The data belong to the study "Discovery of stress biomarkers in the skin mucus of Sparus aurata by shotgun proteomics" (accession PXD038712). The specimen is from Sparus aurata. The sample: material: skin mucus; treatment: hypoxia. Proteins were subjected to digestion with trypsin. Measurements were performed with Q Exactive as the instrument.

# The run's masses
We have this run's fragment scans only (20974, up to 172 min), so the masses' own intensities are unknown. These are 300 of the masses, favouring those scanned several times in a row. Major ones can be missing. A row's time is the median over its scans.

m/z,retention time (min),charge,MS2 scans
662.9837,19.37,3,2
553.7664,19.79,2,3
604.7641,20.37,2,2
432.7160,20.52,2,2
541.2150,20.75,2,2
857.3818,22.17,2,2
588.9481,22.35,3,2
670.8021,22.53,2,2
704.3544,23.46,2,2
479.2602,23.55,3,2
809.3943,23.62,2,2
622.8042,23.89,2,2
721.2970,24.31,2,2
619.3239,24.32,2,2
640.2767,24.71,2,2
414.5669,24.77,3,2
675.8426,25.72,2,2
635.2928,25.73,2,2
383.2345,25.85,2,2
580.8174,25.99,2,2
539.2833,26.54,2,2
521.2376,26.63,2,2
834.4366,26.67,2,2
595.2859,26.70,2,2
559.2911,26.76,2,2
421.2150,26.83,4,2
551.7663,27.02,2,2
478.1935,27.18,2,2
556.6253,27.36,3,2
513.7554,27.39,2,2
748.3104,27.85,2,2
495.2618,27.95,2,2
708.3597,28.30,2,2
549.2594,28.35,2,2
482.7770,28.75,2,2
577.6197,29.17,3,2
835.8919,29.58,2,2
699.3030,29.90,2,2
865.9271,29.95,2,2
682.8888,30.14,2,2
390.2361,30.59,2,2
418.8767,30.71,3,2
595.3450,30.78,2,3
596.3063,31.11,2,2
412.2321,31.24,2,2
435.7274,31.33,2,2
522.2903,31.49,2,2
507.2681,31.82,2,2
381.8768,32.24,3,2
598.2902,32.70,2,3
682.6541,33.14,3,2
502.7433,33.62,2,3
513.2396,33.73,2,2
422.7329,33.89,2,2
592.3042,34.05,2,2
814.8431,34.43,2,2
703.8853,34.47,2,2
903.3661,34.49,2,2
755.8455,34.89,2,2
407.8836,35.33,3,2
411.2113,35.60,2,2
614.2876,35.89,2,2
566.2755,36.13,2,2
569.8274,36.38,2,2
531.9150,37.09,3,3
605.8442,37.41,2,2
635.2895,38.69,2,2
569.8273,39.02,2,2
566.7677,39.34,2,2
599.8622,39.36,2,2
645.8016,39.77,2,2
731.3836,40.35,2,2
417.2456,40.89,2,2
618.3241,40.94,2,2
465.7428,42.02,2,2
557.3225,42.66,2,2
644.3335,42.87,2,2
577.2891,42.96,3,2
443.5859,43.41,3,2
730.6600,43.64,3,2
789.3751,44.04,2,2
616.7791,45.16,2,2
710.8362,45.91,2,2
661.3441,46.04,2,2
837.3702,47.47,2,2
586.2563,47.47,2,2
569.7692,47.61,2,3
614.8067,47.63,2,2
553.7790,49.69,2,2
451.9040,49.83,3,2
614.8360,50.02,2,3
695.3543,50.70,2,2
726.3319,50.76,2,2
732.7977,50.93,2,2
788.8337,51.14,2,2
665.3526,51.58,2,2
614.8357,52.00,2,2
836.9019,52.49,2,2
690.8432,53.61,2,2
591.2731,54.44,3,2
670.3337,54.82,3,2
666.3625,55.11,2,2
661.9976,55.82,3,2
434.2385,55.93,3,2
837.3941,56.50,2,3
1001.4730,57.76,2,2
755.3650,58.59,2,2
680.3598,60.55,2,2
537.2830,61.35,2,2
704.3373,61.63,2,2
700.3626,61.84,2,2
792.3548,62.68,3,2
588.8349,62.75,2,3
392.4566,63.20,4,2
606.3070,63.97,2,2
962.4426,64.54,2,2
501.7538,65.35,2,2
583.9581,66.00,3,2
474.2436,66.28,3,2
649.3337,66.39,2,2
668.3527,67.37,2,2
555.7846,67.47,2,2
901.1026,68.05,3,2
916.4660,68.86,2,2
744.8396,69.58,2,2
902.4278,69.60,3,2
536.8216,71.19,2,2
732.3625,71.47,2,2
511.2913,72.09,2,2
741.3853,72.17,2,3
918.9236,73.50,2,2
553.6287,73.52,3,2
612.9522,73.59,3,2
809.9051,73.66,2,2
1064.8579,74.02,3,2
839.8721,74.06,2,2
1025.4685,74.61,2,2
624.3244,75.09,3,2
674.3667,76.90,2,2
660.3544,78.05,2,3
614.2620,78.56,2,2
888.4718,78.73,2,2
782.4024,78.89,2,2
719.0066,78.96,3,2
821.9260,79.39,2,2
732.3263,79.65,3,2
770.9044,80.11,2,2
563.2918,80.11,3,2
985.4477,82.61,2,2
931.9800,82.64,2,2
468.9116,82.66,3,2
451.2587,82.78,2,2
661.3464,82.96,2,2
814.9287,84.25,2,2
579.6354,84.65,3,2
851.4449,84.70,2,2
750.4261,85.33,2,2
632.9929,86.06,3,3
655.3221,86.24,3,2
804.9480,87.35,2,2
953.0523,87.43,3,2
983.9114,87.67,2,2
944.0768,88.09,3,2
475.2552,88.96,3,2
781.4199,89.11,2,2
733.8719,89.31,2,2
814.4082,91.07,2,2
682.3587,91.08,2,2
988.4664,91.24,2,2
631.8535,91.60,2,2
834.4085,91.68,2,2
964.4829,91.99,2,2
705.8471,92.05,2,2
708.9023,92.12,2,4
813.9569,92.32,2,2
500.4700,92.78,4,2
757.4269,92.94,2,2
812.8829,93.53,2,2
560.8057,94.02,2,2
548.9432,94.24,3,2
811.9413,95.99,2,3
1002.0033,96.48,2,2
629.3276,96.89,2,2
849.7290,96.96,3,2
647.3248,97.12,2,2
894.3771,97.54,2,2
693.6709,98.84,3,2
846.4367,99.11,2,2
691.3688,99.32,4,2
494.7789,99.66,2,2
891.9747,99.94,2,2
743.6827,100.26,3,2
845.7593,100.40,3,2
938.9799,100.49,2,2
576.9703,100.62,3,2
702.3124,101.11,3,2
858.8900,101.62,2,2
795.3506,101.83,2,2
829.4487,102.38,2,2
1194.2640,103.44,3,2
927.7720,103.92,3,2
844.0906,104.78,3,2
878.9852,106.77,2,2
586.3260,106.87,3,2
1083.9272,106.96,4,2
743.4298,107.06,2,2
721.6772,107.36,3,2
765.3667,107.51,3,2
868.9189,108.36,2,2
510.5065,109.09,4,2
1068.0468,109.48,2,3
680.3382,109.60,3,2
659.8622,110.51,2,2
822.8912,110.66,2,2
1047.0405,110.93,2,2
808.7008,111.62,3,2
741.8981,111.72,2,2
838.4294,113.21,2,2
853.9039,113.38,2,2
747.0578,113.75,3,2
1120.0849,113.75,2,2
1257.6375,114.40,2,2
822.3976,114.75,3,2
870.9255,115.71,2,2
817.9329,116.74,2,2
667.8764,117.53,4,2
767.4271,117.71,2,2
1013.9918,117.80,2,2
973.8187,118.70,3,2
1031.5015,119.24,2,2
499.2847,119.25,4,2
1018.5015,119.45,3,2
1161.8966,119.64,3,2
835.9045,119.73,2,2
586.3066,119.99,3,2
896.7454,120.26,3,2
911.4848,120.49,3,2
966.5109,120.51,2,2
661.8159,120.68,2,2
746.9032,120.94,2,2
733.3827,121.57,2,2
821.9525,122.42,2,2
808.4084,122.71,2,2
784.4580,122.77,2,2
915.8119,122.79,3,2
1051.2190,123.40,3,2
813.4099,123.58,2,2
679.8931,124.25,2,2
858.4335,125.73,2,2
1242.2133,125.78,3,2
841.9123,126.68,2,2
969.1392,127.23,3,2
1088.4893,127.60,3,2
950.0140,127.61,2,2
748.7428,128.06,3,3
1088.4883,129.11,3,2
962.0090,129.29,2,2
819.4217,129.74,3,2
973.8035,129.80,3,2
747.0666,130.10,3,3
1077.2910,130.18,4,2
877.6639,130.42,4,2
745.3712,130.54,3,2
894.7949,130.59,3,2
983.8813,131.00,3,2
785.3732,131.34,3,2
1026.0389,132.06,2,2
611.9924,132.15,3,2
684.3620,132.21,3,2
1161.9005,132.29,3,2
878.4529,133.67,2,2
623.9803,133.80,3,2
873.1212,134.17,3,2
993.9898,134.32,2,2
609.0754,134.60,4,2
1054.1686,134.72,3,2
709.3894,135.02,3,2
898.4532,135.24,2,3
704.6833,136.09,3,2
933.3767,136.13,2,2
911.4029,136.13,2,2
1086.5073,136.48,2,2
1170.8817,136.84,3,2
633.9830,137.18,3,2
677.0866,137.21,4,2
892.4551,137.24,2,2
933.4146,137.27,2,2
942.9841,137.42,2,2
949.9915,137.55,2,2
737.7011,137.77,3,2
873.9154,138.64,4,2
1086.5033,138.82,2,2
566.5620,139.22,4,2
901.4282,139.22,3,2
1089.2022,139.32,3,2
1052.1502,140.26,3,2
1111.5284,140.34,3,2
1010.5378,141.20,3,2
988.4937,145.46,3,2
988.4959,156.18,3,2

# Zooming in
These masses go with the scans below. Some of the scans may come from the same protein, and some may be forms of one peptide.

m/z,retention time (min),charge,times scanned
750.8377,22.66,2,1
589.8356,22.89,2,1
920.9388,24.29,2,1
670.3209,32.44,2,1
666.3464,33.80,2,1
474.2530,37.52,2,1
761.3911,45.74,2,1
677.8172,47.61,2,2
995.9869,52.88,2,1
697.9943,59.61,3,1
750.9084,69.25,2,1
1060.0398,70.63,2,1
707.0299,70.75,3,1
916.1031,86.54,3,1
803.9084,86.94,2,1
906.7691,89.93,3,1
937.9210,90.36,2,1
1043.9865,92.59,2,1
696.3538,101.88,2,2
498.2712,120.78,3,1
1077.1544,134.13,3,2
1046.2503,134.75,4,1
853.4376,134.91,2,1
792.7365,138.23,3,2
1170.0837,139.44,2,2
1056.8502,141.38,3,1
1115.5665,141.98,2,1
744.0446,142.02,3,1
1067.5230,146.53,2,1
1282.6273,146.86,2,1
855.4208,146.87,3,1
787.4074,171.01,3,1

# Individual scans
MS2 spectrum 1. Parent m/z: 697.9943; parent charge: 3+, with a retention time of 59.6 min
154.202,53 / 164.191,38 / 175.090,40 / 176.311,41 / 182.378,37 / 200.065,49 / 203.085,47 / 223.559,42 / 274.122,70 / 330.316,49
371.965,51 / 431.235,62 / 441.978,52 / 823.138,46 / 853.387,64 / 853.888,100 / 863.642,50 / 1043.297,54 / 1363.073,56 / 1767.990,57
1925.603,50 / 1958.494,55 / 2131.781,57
First choice: MAAITNYMEGRPNPDAQGR (toss-up, 60%); or something unlisted (toss-up, 40%)
Protein: Transport and golgi organization 2 homolog (Drosophila) (TANGO2, A0A671YMG7), if the peptide is right
Identified fragments: 853.888 y_15++ isotope; 274.122 b_3; 853.387 y_15++; 431.235 y_4; 203.085 b_2; 175.090 a_2

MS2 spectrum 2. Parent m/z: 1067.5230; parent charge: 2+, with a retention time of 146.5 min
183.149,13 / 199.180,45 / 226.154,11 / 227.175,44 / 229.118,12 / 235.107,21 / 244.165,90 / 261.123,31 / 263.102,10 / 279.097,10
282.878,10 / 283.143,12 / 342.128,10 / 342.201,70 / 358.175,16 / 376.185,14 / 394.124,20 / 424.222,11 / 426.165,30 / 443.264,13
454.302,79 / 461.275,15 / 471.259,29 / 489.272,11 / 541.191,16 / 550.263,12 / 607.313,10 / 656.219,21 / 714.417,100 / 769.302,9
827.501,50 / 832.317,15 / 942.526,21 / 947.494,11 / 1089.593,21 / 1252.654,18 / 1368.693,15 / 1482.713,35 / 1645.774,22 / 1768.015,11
First choice: LLDFYDDYFDIPYPLPK (near certain, 99%)
Protein: Aminopeptidase (ERAP1, A0A671WWM2)
Identified fragments: 714.417 y_6; 244.165 y_2; 454.302 y_4; 342.201 b_3; 827.501 y_7; 199.180 a_2; 227.175 b_2; 1482.713 y_12; 261.123 internal PY; 426.165 internal DFY; 471.259 b_4-H2O; 1645.774 y_13; 1089.593 y_9; 942.526 y_8; 235.107 internal DF-CO; 394.124 internal YDD; 1252.654 y_10; 541.191 internal DFYD; 358.175 internal PYP; 461.275 a_4; 376.185 internal LDF; 229.118 internal LD; 226.154 y_2-H2O; 489.272 b_4; 279.097 internal YD; 263.102 internal DF

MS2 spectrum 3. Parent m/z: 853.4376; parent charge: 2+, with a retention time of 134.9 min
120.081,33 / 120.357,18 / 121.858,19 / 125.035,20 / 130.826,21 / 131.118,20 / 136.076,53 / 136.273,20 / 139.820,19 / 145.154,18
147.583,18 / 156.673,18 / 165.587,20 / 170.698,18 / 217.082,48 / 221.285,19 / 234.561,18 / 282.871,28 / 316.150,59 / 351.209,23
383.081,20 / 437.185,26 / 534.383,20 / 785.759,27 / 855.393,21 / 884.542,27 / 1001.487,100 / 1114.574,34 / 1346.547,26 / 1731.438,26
First choice: TDVLYLPEEVDWVK (very likely, 90%)
Protein: Aminopeptidase (ERAP1, A0A671WWM2)
Identified fragments: 1001.487 y_8; 316.150 b_3; 136.076 imm Y; 217.082 b_2; 1114.574 y_9

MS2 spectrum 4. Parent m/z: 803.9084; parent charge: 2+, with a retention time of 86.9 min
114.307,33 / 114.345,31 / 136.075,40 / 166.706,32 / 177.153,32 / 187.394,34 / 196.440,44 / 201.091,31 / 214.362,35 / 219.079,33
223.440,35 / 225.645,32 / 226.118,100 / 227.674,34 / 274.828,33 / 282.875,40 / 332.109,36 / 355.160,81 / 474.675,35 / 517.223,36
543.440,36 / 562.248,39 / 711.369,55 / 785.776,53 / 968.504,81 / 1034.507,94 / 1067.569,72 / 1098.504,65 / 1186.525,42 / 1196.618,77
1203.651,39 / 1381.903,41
First choice: GQPQEVSPDVYFIK (very likely, 90%)
Protein: Ubiquitin carboxyl-terminal hydrolase (UCHL3, A0A2R2YUM4)
Identified fragments: 968.504 y_8; 355.160 internal PQE; 1196.618 y_10; 1067.569 y_9; 711.369 y_12++; 136.075 imm Y

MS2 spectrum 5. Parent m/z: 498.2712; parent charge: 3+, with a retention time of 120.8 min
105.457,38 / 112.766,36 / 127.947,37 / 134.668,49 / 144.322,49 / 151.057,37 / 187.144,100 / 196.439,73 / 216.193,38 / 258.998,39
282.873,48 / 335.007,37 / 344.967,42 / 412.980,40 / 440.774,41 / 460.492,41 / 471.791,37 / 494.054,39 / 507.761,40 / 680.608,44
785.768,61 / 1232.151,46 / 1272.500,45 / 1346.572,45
First choice: not identified

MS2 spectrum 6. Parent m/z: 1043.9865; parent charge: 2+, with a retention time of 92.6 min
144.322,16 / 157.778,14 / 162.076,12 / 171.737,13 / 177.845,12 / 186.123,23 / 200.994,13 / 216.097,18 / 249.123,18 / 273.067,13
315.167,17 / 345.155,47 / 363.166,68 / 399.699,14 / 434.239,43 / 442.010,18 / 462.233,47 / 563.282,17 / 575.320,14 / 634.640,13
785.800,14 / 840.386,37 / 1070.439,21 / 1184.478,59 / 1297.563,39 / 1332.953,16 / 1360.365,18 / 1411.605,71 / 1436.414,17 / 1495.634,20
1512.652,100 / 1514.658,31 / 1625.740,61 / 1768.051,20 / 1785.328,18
First choice: FTNVITNLNDDYNTETGR (near certain, 99%)
Protein: Complement C1q subcomponent subunit C-like (LOC115583286, A0A671UH96)
Identified fragments: 1512.652 y_13; 1411.605 y_12; 363.166 b_3; 1625.740 b_14; 1184.478 y_10; 462.233 b_4; 345.155 b_3-H2O; 434.239 a_4; 1297.563 y_11; 840.386 y_7; 1070.439 y_9; 1495.634 y_13-NH3; 249.123 b_2; 216.097 internal TN; 563.282 y_5; 315.167 internal TNV; 575.320 b_5

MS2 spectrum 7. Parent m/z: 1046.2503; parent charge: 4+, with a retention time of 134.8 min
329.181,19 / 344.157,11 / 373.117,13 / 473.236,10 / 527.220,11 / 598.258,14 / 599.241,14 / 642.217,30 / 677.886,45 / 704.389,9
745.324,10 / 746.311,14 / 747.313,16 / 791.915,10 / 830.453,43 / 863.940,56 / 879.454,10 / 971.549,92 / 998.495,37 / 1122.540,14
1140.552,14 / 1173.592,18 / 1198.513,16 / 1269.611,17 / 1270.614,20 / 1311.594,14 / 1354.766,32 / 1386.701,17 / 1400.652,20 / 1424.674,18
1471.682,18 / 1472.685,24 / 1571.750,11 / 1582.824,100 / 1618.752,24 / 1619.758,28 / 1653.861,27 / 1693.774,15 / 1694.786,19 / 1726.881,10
First choice: SNTGGQAFPQC(+57.02)VFDHWQILPGDPC(+57.02)DPASKPGIVVTETR (toss-up, 60%); or something unlisted (toss-up, 40%)
Protein: Elongation factor 2 (EEF2, A0A671UK57), if the peptide is right
Identified fragments: 971.549 y_9; 863.940 y_16++; 677.886 y_13++; 998.495 y_19++; 1354.766 y_13; 642.217 internal PGDPC(+57.02)D; 747.313 internal PQC(+57.02)VFD; 1140.552 y_30+++; 746.311 b_8-NH3; 598.258 b_7-H2O; 599.241 b_7-NH3; 373.117 internal DPC(+57.02); 344.157 internal TGGQ; 527.220 b_6-H2O; 745.324 b_8-H2O; 1726.881 y_16; 704.389 y_6

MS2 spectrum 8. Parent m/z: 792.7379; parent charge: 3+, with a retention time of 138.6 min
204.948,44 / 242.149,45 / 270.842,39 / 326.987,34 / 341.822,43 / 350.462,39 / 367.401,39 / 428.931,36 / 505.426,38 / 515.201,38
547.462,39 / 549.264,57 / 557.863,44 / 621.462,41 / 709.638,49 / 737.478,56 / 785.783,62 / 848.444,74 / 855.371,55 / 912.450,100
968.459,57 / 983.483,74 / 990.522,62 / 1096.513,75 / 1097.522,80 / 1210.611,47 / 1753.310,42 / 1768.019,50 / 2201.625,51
First choice: NYHPNTQIQILAAGAETM(+15.99)LFK (very likely, 90%)
Protein: Scinderin like a (scinla, A0A671V110)
Identified fragments: 912.450 y_8; 1097.522 b_9 isotope; 1096.513 b_9; 848.444 y_8-CH4SO; 983.483 y_9; 990.522 y_10-CH4SO; 968.459 b_8; 855.371 b_7

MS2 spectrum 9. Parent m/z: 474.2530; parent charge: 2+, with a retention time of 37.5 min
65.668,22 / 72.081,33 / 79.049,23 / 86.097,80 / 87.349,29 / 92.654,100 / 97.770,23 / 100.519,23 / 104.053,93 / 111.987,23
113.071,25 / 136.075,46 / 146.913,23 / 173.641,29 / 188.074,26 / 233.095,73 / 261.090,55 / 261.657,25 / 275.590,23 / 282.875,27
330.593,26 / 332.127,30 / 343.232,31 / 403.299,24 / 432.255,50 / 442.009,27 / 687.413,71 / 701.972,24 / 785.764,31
First choice: MEAALSAVR (very likely, 90%)
Protein: Gelsolin (GSN, A0A671U3D8)
Identified fragments: 104.053 imm M; 86.097 imm L/I; 233.095 a_2; 687.413 y_7; 261.090 b_2; 432.255 y_4; 72.081 imm V; 332.127 b_3

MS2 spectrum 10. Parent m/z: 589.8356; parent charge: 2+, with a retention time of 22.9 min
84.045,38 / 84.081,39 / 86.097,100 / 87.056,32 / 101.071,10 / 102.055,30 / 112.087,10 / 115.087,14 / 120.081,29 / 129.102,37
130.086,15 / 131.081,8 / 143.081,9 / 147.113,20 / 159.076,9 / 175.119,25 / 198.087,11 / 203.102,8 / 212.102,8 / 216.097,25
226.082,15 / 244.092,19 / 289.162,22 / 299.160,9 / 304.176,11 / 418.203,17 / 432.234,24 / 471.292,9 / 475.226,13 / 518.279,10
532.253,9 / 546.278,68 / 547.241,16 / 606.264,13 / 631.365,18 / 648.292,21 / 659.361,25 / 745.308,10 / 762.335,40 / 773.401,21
First choice: unidentified
Some peaks fit a peptide that may have been co-isolated: RFQNINTENTEENR (3+), giving 175.119 y_1; 289.162 y_2; 304.176 b_2; 418.203 y_3; 432.234 b_3; 546.278 b_4; 648.292 y_5; 659.361 b_5; 762.335 y_6; 773.401 b_6

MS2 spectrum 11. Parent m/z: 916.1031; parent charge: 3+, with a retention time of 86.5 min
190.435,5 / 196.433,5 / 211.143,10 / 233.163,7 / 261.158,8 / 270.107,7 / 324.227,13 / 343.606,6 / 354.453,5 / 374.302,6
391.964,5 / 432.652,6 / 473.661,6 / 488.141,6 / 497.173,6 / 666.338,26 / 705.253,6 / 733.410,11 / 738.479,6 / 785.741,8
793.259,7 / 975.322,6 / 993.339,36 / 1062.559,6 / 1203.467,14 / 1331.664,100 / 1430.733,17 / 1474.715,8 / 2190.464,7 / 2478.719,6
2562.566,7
First choice: QC(+57.02)TDC(+57.02)GAAEPLLVPGDLTDEETVKK (very likely, 90%)
Protein: Zgc:101858 (zgc:101858, A0A671XMP5)
Identified fragments: 1331.664 y_12; 993.339 b_9; 666.338 y_12++; 1430.733 y_13; 1203.467 b_11; 324.227 internal PLL; 733.410 y_6; 211.143 internal PL; 270.107 internal PGD; 793.259 b_7; 975.322 b_9-H2O; 1062.559 y_9; 488.141 b_4-NH3

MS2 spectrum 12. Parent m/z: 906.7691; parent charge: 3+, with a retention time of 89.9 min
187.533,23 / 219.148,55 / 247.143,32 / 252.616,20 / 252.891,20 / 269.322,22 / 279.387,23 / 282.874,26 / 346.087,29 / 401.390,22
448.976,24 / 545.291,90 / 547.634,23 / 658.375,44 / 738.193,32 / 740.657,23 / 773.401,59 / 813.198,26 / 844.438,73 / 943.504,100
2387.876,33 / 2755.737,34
First choice: VFSEKPANSEELDDDVVADLPAETK (very likely, 90%)
Protein: Calpain-1 catalytic subunit (CAPN1, A0A671V5F1)
Identified fragments: 943.504 y_9; 545.291 y_5; 844.438 y_8; 773.401 y_7; 219.148 a_2; 658.375 y_6; 247.143 b_2; 346.087 internal DDD

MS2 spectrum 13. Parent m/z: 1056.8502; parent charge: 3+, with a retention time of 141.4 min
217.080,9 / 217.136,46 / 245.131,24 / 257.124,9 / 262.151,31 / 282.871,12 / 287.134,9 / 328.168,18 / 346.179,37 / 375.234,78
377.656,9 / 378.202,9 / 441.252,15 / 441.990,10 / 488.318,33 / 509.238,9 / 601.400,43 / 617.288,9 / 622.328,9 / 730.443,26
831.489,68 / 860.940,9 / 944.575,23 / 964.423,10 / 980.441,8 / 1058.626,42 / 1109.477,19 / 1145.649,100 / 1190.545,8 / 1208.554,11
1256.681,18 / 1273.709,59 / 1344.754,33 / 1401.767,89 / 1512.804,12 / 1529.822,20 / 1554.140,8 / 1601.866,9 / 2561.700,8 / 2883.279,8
First choice: MITLYDNEEVGSESAQGAQSNLTELILSR (near certain, 99%)
Protein: Aspartyl aminopeptidase (DNPEP, A0A671YVA6)
Identified fragments: 1145.649 y_10; 1401.767 y_13; 375.234 y_3; 831.489 y_7; 1273.709 y_11; 217.136 a_2; 601.400 y_5; 1058.626 y_9; 346.179 b_3; 1344.754 y_12; 488.318 y_4; 262.151 y_2; 730.443 y_6; 245.131 b_2; 944.575 y_8; 1529.822 y_14; 1109.477 b_9; 328.168 b_3-H2O; 1256.681 y_11-NH3; 441.252 b_4-H2O; 1512.804 y_14-NH3; 1208.554 b_10; 217.080 internal SE; 287.134 internal SAQ; 622.328 b_5; 378.202 internal TLY; 257.124 internal AQG; 980.441 b_8; 1190.545 b_10-H2O

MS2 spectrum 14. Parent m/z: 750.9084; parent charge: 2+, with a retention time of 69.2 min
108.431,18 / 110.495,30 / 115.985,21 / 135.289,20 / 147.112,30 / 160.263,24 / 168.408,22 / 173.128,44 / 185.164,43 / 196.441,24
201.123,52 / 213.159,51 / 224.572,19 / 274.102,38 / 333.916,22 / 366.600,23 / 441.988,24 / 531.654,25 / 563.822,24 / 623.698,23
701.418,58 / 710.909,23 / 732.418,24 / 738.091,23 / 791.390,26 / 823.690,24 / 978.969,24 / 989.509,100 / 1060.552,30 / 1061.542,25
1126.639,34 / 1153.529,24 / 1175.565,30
First choice: VLLDAPC(+57.02)SGTGVIAK (very likely, 90%)
Protein: NOP2 nucleolar protein homolog (yeast) (NOP2, A0A671WIP9)
Identified fragments: 989.509 y_10; 201.123 y_2-NH3; 213.159 b_2; 185.164 a_2; 147.112 y_1; 1060.552 y_11; 1175.565 y_12; 732.418 y_8

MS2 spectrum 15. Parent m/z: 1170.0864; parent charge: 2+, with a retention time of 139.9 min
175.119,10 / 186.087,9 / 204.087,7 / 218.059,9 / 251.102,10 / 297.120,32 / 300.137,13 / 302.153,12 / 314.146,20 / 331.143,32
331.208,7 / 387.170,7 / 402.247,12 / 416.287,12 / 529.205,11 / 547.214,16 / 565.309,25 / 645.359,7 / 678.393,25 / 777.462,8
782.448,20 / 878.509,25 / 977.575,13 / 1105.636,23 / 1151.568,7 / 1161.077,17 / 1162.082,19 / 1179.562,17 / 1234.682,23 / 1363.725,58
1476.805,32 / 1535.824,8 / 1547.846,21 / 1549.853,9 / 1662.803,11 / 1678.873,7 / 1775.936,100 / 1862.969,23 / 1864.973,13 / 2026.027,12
First choice: QGQYSPMAIEEQVTVIYAGVR (near certain, 99%)
Protein: ATP synthase subunit alpha (ATP5F1A, A0A671TQ15)
Identified fragments: 1775.936 y_16; 1363.725 y_12; 1476.805 y_13; 297.120 b_3-NH3; 678.393 y_6; 565.309 y_5; 878.509 y_8; 1234.682 y_11; 1862.969 y_17; 1105.636 y_10; 1547.846 y_14; 314.146 b_3; 1161.077 prec-H2O++; 547.214 b_5-NH3; 977.575 y_9; 300.137 internal PMA; 2026.027 y_18; 402.247 y_4; 251.102 internal YS; 175.119 y_1; 186.087 b_2; 777.462 y_7; 331.208 y_3; 387.170 internal SPMA; 1678.873 y_15

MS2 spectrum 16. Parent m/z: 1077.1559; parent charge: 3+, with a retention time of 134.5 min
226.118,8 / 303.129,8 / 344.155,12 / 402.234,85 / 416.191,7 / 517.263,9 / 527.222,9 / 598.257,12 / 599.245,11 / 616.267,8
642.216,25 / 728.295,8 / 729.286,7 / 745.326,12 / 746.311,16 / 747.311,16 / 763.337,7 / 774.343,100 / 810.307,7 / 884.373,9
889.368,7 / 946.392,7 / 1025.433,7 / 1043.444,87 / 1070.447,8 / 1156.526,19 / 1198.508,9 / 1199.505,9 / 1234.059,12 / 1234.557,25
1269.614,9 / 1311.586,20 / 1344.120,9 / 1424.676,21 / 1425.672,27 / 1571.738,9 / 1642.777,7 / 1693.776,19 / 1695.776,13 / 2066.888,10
First choice: SNTGGQAFPQC(+57.02)VFDHWQILPGDPC(+57.02)DPASK (very likely, 90%)
Protein: Elongation factor 2 (EEF2, A0A671UK57)
Identified fragments: 774.343 y_7; 1043.444 y_10; 402.234 y_4; 642.216 internal PGDPC(+57.02)D; 1234.557 y_21++ isotope; 1156.526 y_11; 747.311 internal PQC(+57.02)VFD; 746.311 b_8-NH3; 1234.059 y_21++; 344.155 internal TGGQ; 598.257 b_7-H2O; 745.326 b_8-H2O; 599.245 b_7-NH3; 1269.614 y_12; 517.263 y_5; 527.222 b_6-H2O; 226.118 internal PQ; 303.129 b_3; 616.267 b_7; 1025.433 y_10-H2O; 946.392 y_9; 889.368 y_8; 763.337 b_8

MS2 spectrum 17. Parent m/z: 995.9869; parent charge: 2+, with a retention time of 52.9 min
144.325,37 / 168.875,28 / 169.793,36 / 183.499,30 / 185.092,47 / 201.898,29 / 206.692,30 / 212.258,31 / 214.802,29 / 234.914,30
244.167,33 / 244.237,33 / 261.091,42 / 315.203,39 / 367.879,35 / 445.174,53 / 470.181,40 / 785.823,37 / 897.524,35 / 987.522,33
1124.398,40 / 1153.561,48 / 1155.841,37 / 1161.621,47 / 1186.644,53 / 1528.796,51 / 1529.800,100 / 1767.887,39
First choice: METTPSSASISISQQQAPK (very likely, 90%)
Protein: LIM domain containing preferred translocation partner in lipoma (LPP, A0A671UR65)
Identified fragments: 1186.644 y_11; 445.174 b_4-H2O; 1528.796 y_15; 261.091 b_2; 315.203 y_3; 244.167 y_2

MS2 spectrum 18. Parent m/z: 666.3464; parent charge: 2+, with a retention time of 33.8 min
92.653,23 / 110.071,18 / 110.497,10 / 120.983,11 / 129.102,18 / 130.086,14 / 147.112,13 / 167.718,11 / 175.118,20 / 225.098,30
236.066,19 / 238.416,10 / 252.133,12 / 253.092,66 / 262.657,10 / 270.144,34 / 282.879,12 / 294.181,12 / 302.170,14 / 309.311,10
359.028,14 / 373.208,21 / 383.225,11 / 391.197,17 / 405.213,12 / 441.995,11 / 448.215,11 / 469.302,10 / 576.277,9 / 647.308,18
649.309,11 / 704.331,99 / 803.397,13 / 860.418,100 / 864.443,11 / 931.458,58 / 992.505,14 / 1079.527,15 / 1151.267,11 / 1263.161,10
First choice: VSTLAGVGAQGTDR (near certain, 99%)
Protein: NHL repeat-containing protein 2 (NHLRC2, A0A671X1Z6)
Identified fragments: 860.418 y_9; 704.331 y_7; 931.458 y_10; 270.144 b_3-H2O; 373.208 internal STLA; 175.118 y_1; 647.308 y_6; 391.197 y_3; 302.170 internal STL; 803.397 y_8; 448.215 y_4; 383.225 b_4-H2O; 576.277 y_5

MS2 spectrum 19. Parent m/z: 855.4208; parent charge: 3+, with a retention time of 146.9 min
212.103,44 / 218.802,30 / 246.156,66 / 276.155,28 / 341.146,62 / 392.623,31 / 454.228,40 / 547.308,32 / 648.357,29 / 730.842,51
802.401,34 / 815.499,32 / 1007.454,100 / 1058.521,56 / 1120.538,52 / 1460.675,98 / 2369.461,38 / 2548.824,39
First choice: GNDLSMLIFLPNEIEDDTTGLEK (very likely, 90%)
Protein: Serpin B6 (LOC115569722, A0A671Z2S3)
Identified fragments: 1007.454 y_9; 1460.675 y_13; 341.146 internal PNE; 1120.538 y_10; 730.842 y_13++; 212.103 internal PN; 454.228 internal LPNE; 547.308 y_5; 648.357 y_6; 276.155 y_2

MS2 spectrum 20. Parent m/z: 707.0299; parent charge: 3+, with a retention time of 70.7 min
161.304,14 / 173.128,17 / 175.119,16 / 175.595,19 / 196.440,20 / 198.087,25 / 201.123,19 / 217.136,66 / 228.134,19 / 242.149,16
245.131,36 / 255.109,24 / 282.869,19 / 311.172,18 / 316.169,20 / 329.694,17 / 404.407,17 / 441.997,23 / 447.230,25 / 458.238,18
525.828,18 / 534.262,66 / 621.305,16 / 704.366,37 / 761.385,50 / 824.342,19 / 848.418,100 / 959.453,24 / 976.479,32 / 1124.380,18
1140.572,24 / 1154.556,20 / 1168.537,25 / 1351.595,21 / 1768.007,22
First choice: GSQTSLLQGGTLQSGGLSGSQR (very likely, 90%)
Protein: Desmoglein-2-like (LOC115592030, A0A671UXE2)
Identified fragments: 848.418 y_9; 534.262 y_5; 761.385 y_8; 704.366 y_7; 976.479 y_10; 447.230 y_4; 959.453 y_10-NH3; 255.109 b_3-H2O; 228.134 internal GGL; 175.119 y_1

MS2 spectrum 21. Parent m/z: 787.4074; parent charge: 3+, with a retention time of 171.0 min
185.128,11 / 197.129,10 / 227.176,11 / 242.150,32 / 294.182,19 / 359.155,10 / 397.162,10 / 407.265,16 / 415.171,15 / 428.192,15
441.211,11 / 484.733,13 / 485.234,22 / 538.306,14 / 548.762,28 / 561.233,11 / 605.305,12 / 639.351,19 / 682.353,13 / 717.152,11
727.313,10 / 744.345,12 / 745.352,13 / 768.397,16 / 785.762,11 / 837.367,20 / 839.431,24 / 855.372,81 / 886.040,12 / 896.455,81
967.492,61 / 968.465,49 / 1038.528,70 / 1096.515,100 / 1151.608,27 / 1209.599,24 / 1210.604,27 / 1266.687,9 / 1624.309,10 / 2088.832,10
Compared with scan 8, the neutral mass is about 15.99 Da lighter. Recurring here: scan 8's b_7, b_8 and b_9. Shifted by that mass: that scan's y_8 to 896.455, y_9 to 967.492.
First choice: NYHPNTQIQILAAGAETMLFK (near certain, 99%)
Protein: Scinderin like a (scinla, A0A671V110)
Identified fragments: 1096.515 b_9; 896.455 y_8; 855.372 b_7; 1038.528 y_10; 967.492 y_9; 968.465 b_8; 242.150 internal QI; 548.762 b_9++; 1210.604 b_10 isotope; 1151.608 y_11; 1209.599 b_10; 839.431 y_7; 837.367 b_7-H2O; 294.182 y_2; 639.351 y_5; 768.397 y_6; 407.265 y_3; 428.192 b_7++; 415.171 b_3; 538.306 y_4; 484.733 b_8++; 682.353 internal PNTQIQ; 605.305 b_10++; 441.211 internal PNTQ; 227.176 internal IL; 185.128 internal LA; 727.313 b_6; 359.155 internal GAET; 397.162 b_3-H2O

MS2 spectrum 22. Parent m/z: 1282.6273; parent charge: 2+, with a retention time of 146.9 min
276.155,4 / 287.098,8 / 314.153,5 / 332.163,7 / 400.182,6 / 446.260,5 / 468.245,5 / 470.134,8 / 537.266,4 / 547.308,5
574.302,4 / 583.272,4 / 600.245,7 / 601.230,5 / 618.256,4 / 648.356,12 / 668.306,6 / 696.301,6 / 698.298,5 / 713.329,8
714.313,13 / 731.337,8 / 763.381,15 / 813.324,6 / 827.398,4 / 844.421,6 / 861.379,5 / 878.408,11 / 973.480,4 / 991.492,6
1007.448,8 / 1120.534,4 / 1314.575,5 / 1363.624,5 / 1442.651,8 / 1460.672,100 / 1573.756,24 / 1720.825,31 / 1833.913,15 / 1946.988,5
Same neutral mass as scan 19, at another charge and at about the same time. The peaks in common include scan 19's y_2, y_5, y_6, y_9, y_10 and y_13.
First choice: GNDLSMLIFLPNEIEDDTTGLEK (near certain, 99%)
Protein: Serpin B6 (LOC115569722, A0A671Z2S3)
Identified fragments: 1460.672 y_13; 1720.825 y_15; 1573.756 y_14; 1833.913 y_16; 763.381 y_7; 714.313 b_7-NH3; 648.356 y_6; 878.408 y_8; 1007.448 y_9; 731.337 b_7; 713.329 b_7-H2O; 287.098 b_3; 1442.651 y_13-H2O; 332.163 internal LSM; 600.245 b_6-H2O; 991.492 b_9; 844.421 b_8; 400.182 b_4; 547.308 y_5; 314.153 internal LSM-H2O; 446.260 y_4; 861.379 y_8-NH3; 1946.988 y_17; 1363.624 y_12; 698.298 internal PNEIED; 601.230 b_6-NH3; 827.398 b_8-NH3; 618.256 b_6; 276.155 y_2; 1120.534 y_10; 973.480 b_9-H2O; 583.272 internal PNEIE

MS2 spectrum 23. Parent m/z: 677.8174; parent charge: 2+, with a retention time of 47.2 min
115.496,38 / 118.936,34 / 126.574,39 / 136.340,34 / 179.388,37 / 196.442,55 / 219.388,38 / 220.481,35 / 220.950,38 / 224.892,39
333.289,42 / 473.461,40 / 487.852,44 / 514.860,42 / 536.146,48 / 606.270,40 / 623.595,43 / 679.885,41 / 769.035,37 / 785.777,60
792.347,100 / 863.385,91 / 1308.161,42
First choice: ITNYAWDQSEK (very likely, 90%)
Protein: Calcyclin-binding protein (CACYBP, A0A671X0G5)
Identified fragments: 792.347 y_6; 863.385 y_7; 606.270 y_5

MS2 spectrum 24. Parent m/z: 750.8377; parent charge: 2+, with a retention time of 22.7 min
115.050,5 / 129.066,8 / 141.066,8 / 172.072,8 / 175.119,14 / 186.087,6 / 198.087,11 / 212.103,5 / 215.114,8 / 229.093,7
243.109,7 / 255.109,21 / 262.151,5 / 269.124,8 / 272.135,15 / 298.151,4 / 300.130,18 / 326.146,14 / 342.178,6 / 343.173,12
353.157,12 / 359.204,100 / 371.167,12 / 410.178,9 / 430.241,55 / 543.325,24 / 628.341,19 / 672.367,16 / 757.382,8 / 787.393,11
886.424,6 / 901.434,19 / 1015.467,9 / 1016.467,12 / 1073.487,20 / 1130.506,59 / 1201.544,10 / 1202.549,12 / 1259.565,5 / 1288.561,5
First choice: AGGGGAGGDNDELAPSR (near certain, 99%)
Protein: Tyrosine--tRNA ligase (YARS1, A0A671U9T9)
Identified fragments: 359.204 y_3; 1130.506 y_11; 430.241 y_4; 543.325 y_5; 1073.487 y_10; 901.434 y_8; 300.130 b_5; 672.367 y_6; 272.135 a_5; 175.119 y_1; 343.173 a_6; 371.167 b_6; 1016.467 y_9; 353.157 b_6-H2O; 1202.549 y_12 isotope; 787.393 y_7; 1201.544 y_12; 410.178 b_7-H2O; 172.072 internal GGG; 129.066 b_2; 215.114 a_4; 229.093 internal GGGG; 243.109 b_4; 342.178 y_3-NH3; 186.087 b_3; 262.151 y_2; 115.050 internal GG

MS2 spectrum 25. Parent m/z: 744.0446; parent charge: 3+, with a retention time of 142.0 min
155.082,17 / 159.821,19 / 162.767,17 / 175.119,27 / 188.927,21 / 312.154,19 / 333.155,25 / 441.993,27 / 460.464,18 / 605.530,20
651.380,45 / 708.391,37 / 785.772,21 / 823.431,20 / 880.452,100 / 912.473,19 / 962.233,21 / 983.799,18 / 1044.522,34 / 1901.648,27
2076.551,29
First choice: VPVDPSLFGQFYGGDSYIIR (very likely, 90%)
Protein: Gelsolin (GSN, A0A671U3D8)
Identified fragments: 880.452 y_8; 651.380 y_5; 708.391 b_7; 175.119 y_1; 333.155 internal FGQ; 823.431 y_7; 912.473 b_9; 312.154 internal PVD

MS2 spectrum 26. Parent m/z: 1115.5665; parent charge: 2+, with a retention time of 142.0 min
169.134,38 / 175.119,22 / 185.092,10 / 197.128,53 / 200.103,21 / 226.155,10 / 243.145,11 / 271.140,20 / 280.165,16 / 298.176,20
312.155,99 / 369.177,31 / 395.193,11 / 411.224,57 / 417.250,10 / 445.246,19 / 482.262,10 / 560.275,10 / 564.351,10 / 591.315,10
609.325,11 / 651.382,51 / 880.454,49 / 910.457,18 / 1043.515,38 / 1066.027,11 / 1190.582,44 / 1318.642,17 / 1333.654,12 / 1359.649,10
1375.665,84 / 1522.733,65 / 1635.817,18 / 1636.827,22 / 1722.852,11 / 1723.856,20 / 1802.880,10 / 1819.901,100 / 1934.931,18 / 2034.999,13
The same neutral mass as scan 25, in a different charge state and at about the same time. Recurring here: that scan's y_1, y_5 and y_8.
First choice: VPVDPSLFGQFYGGDSYIIR (near certain, 99%)
Protein: Gelsolin (GSN, A0A671U3D8)
Identified fragments: 1819.901 y_16; 312.155 internal PVD; 1375.665 y_12; 1522.733 y_13; 411.224 b_4; 197.128 b_2; 651.382 y_5; 880.454 y_8; 1190.582 y_10; 1043.515 y_9; 169.134 a_2; 175.119 y_1; 1636.827 y_14 isotope; 298.176 internal PSL; 1723.856 y_15 isotope; 445.246 internal PSLF; 910.457 y_16++; 1635.817 y_14; 1934.931 y_17; 1318.642 y_11; 280.165 internal PSL-H2O; 1333.654 b_12-NH3; 1066.027 y_19++; 1722.852 y_15; 609.325 internal PVDPSL; 1802.880 y_16-NH3; 564.351 y_4; 185.092 internal PS

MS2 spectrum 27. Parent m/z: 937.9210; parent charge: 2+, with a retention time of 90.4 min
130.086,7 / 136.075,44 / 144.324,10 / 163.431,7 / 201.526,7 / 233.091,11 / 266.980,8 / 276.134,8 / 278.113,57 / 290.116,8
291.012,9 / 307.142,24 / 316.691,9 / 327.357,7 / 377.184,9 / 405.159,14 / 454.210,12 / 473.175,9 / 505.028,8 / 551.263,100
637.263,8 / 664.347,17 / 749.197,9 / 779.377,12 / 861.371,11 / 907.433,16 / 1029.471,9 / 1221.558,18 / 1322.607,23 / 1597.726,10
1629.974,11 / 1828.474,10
First choice: YNFQTANEQDLPFC(+57.02)K (near certain, 99%)
Protein: Tyrosine-protein kinase (CSK, A0A671Y0V6)
Identified fragments: 551.263 y_4; 278.113 b_2; 136.075 imm Y; 307.142 y_2; 1322.607 y_11; 1221.558 y_10; 664.347 y_5; 907.433 y_7; 405.159 internal PFC(+57.02); 454.210 y_3; 779.377 y_6; 1597.726 y_13; 377.184 internal FQT; 637.263 b_5-NH3; 276.134 internal FQ; 290.116 y_2-NH3; 130.086 y_1-NH3

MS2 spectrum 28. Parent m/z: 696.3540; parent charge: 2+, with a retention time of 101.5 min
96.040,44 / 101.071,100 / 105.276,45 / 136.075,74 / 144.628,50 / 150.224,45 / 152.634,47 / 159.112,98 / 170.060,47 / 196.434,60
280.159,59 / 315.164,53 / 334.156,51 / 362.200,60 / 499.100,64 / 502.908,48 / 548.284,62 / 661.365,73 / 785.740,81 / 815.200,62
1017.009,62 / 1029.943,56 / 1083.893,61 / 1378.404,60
First choice: SVQMDGLLWGASK (very likely, 90%)
Protein: Eukaryotic translation elongation factor 1 delta a (guanine nucleotide exchange protein) (eef1da, A0A671VK25)
Identified fragments: 101.071 imm Q; 159.112 a_2; 661.365 y_6; 548.284 y_5; 362.200 y_4; 315.164 b_3

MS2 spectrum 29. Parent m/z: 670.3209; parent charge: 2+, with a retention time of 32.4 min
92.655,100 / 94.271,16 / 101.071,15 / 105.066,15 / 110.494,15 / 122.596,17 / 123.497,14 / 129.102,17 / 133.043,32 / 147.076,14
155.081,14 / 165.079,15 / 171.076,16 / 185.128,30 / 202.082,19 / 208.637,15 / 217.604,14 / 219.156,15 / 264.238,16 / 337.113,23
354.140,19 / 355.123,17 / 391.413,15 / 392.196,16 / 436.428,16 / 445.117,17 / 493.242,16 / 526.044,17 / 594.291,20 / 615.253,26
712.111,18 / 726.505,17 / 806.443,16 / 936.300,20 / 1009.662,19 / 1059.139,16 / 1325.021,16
First choice: QSC(+57.02)SAVITTMNK (very likely, 90%)
Protein: Dynactin subunit 1 (DCTN1, A0A671VPS1)
Identified fragments: 133.043 imm C(cam); 615.253 b_6-H2O; 594.291 y_5; 129.102 y_1-H2O; 392.196 y_3; 493.242 y_4; 806.443 y_7; 101.071 a_1

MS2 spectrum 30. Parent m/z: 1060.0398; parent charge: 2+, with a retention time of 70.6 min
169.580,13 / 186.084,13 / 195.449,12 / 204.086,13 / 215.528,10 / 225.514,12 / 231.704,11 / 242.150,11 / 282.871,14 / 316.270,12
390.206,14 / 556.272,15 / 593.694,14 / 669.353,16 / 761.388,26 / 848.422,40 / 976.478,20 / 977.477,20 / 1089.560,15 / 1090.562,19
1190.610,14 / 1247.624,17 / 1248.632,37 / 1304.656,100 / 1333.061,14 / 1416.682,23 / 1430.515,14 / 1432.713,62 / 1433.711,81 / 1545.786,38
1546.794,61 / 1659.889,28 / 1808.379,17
The same neutral mass as scan 20, in a different charge state and at about the same time. The peaks in common include scan 20's y_8, y_9 and y_10.
First choice: GSQTSLLQGGTLQSGGLSGSQR (very likely, 90%)
Protein: Desmoglein-2-like (LOC115592030, A0A671UXE2)
Identified fragments: 1304.656 y_14; 1433.711 y_15 isotope; 1432.713 y_15; 1546.794 y_16 isotope; 848.422 y_9; 1545.786 y_16; 761.388 y_8; 977.477 y_10 isotope; 976.478 y_10; 1090.562 y_11 isotope; 1247.624 y_13; 669.353 b_7-H2O; 556.272 b_6-H2O; 1089.560 y_11; 1190.610 y_12; 390.206 y_3; 242.150 internal LQ

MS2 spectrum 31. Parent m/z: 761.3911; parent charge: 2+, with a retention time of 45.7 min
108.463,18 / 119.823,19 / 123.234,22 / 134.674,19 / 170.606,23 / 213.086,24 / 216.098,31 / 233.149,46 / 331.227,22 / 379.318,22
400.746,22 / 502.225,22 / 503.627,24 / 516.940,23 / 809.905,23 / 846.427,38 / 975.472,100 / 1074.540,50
First choice: unassigned

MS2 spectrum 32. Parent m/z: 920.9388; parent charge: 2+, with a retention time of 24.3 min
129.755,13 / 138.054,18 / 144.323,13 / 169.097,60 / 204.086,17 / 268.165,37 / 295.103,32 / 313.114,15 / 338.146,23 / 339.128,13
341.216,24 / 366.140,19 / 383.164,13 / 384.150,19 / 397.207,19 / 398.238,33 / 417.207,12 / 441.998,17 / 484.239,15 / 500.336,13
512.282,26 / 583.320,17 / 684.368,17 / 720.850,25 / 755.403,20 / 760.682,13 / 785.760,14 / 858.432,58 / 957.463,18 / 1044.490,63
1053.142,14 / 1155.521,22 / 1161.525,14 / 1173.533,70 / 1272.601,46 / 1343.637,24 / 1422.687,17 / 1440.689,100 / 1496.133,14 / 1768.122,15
First choice: AANGSPAVESSDATANGPPK (near certain, 99%)
Protein: Valine--tRNA ligase (VARS1, A0A671YKS2)
Identified fragments: 1440.689 y_15; 1173.533 y_12; 1044.490 y_11; 169.097 internal PA; 1272.601 y_13; 268.165 internal PAV; 398.238 y_4; 512.282 y_5; 720.850 y_15++; 1343.637 y_14; 341.216 y_3; 1155.521 y_12-H2O; 755.403 y_8; 397.207 internal PAVE; 384.150 b_5-NH3; 957.463 y_10; 684.368 y_7; 1422.687 y_15-H2O; 583.320 y_6; 484.239 internal PAVES; 383.164 b_5-H2O

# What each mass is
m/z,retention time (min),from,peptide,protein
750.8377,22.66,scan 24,AGGGGAGGDNDELAPSR,YARS1
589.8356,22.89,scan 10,unassigned,-
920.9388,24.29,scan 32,AANGSPAVESSDATANGPPK,VARS1
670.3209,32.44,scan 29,QSC(+57.02)SAVITTMNK,DCTN1
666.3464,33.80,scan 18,VSTLAGVGAQGTDR,NHLRC2
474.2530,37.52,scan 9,MEAALSAVR,GSN
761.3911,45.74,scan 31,unassigned,-
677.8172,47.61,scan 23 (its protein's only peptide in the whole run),ITNYAWDQSEK,CACYBP (rests on one peptide)
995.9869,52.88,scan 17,METTPSSASISISQQQAPK,LPP
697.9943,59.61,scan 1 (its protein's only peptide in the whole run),MAAITNYMEGRPNPDAQGR (uncertain),"TANGO2, if the peptide is right (rests on one peptide)"
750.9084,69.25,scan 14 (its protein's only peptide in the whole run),VLLDAPC(+57.02)SGTGVIAK,NOP2 (rests on one peptide)
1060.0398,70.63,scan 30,GSQTSLLQGGTLQSGGLSGSQR,Desmoglein-2-like (A0A671UXE2)
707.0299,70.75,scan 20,GSQTSLLQGGTLQSGGLSGSQR,Desmoglein-2-like (A0A671UXE2)
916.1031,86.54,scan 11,QC(+57.02)TDC(+57.02)GAAEPLLVPGDLTDEETVKK,Zgc:101858 (A0A671XMP5)
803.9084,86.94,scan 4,GQPQEVSPDVYFIK,UCHL3
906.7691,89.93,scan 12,VFSEKPANSEELDDDVVADLPAETK,CAPN1
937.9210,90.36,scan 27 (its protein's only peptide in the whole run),YNFQTANEQDLPFC(+57.02)K,CSK (rests on one peptide)
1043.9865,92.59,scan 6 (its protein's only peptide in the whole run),FTNVITNLNDDYNTETGR,Complement C1q subcomponent subunit C-like (A0A671UH96) (rests on one peptide)
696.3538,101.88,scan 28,SVQMDGLLWGASK,eef1da
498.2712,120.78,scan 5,unassigned,-
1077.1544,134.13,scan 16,SNTGGQAFPQC(+57.02)VFDHWQILPGDPC(+57.02)DPASK,EEF2
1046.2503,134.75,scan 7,SNTGGQAFPQC(+57.02)VFDHWQILPGDPC(+57.02)DPASKPGIVVTETR (uncertain),"EEF2, if the peptide is right"
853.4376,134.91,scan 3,TDVLYLPEEVDWVK,ERAP1
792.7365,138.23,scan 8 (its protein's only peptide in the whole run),NYHPNTQIQILAAGAETM(+15.99)LFK,scinla (rests on one peptide)
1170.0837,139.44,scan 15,QGQYSPMAIEEQVTVIYAGVR,ATP5F1A
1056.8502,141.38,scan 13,MITLYDNEEVGSESAQGAQSNLTELILSR,DNPEP
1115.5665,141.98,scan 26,VPVDPSLFGQFYGGDSYIIR,GSN
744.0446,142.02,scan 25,VPVDPSLFGQFYGGDSYIIR,GSN
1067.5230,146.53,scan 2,LLDFYDDYFDIPYPLPK,ERAP1
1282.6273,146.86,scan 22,GNDLSMLIFLPNEIEDDTTGLEK,Serpin B6 (A0A671Z2S3)
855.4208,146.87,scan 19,GNDLSMLIFLPNEIEDDTTGLEK,Serpin B6 (A0A671Z2S3)
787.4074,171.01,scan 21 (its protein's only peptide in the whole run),NYHPNTQIQILAAGAETMLFK,scinla (rests on one peptide)

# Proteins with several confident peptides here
- Scans 2 and 3: 2 peptides of Aminopeptidase (ERAP1, A0A671WWM2). These scans cover residues 278-294 and 580-593 of its 940 residues.
- Scans 9, 25 and 26: 2 peptides of Gelsolin (GSN, A0A671U3D8). These scans cover residues 463-482 and 725-733 of its 784 residues.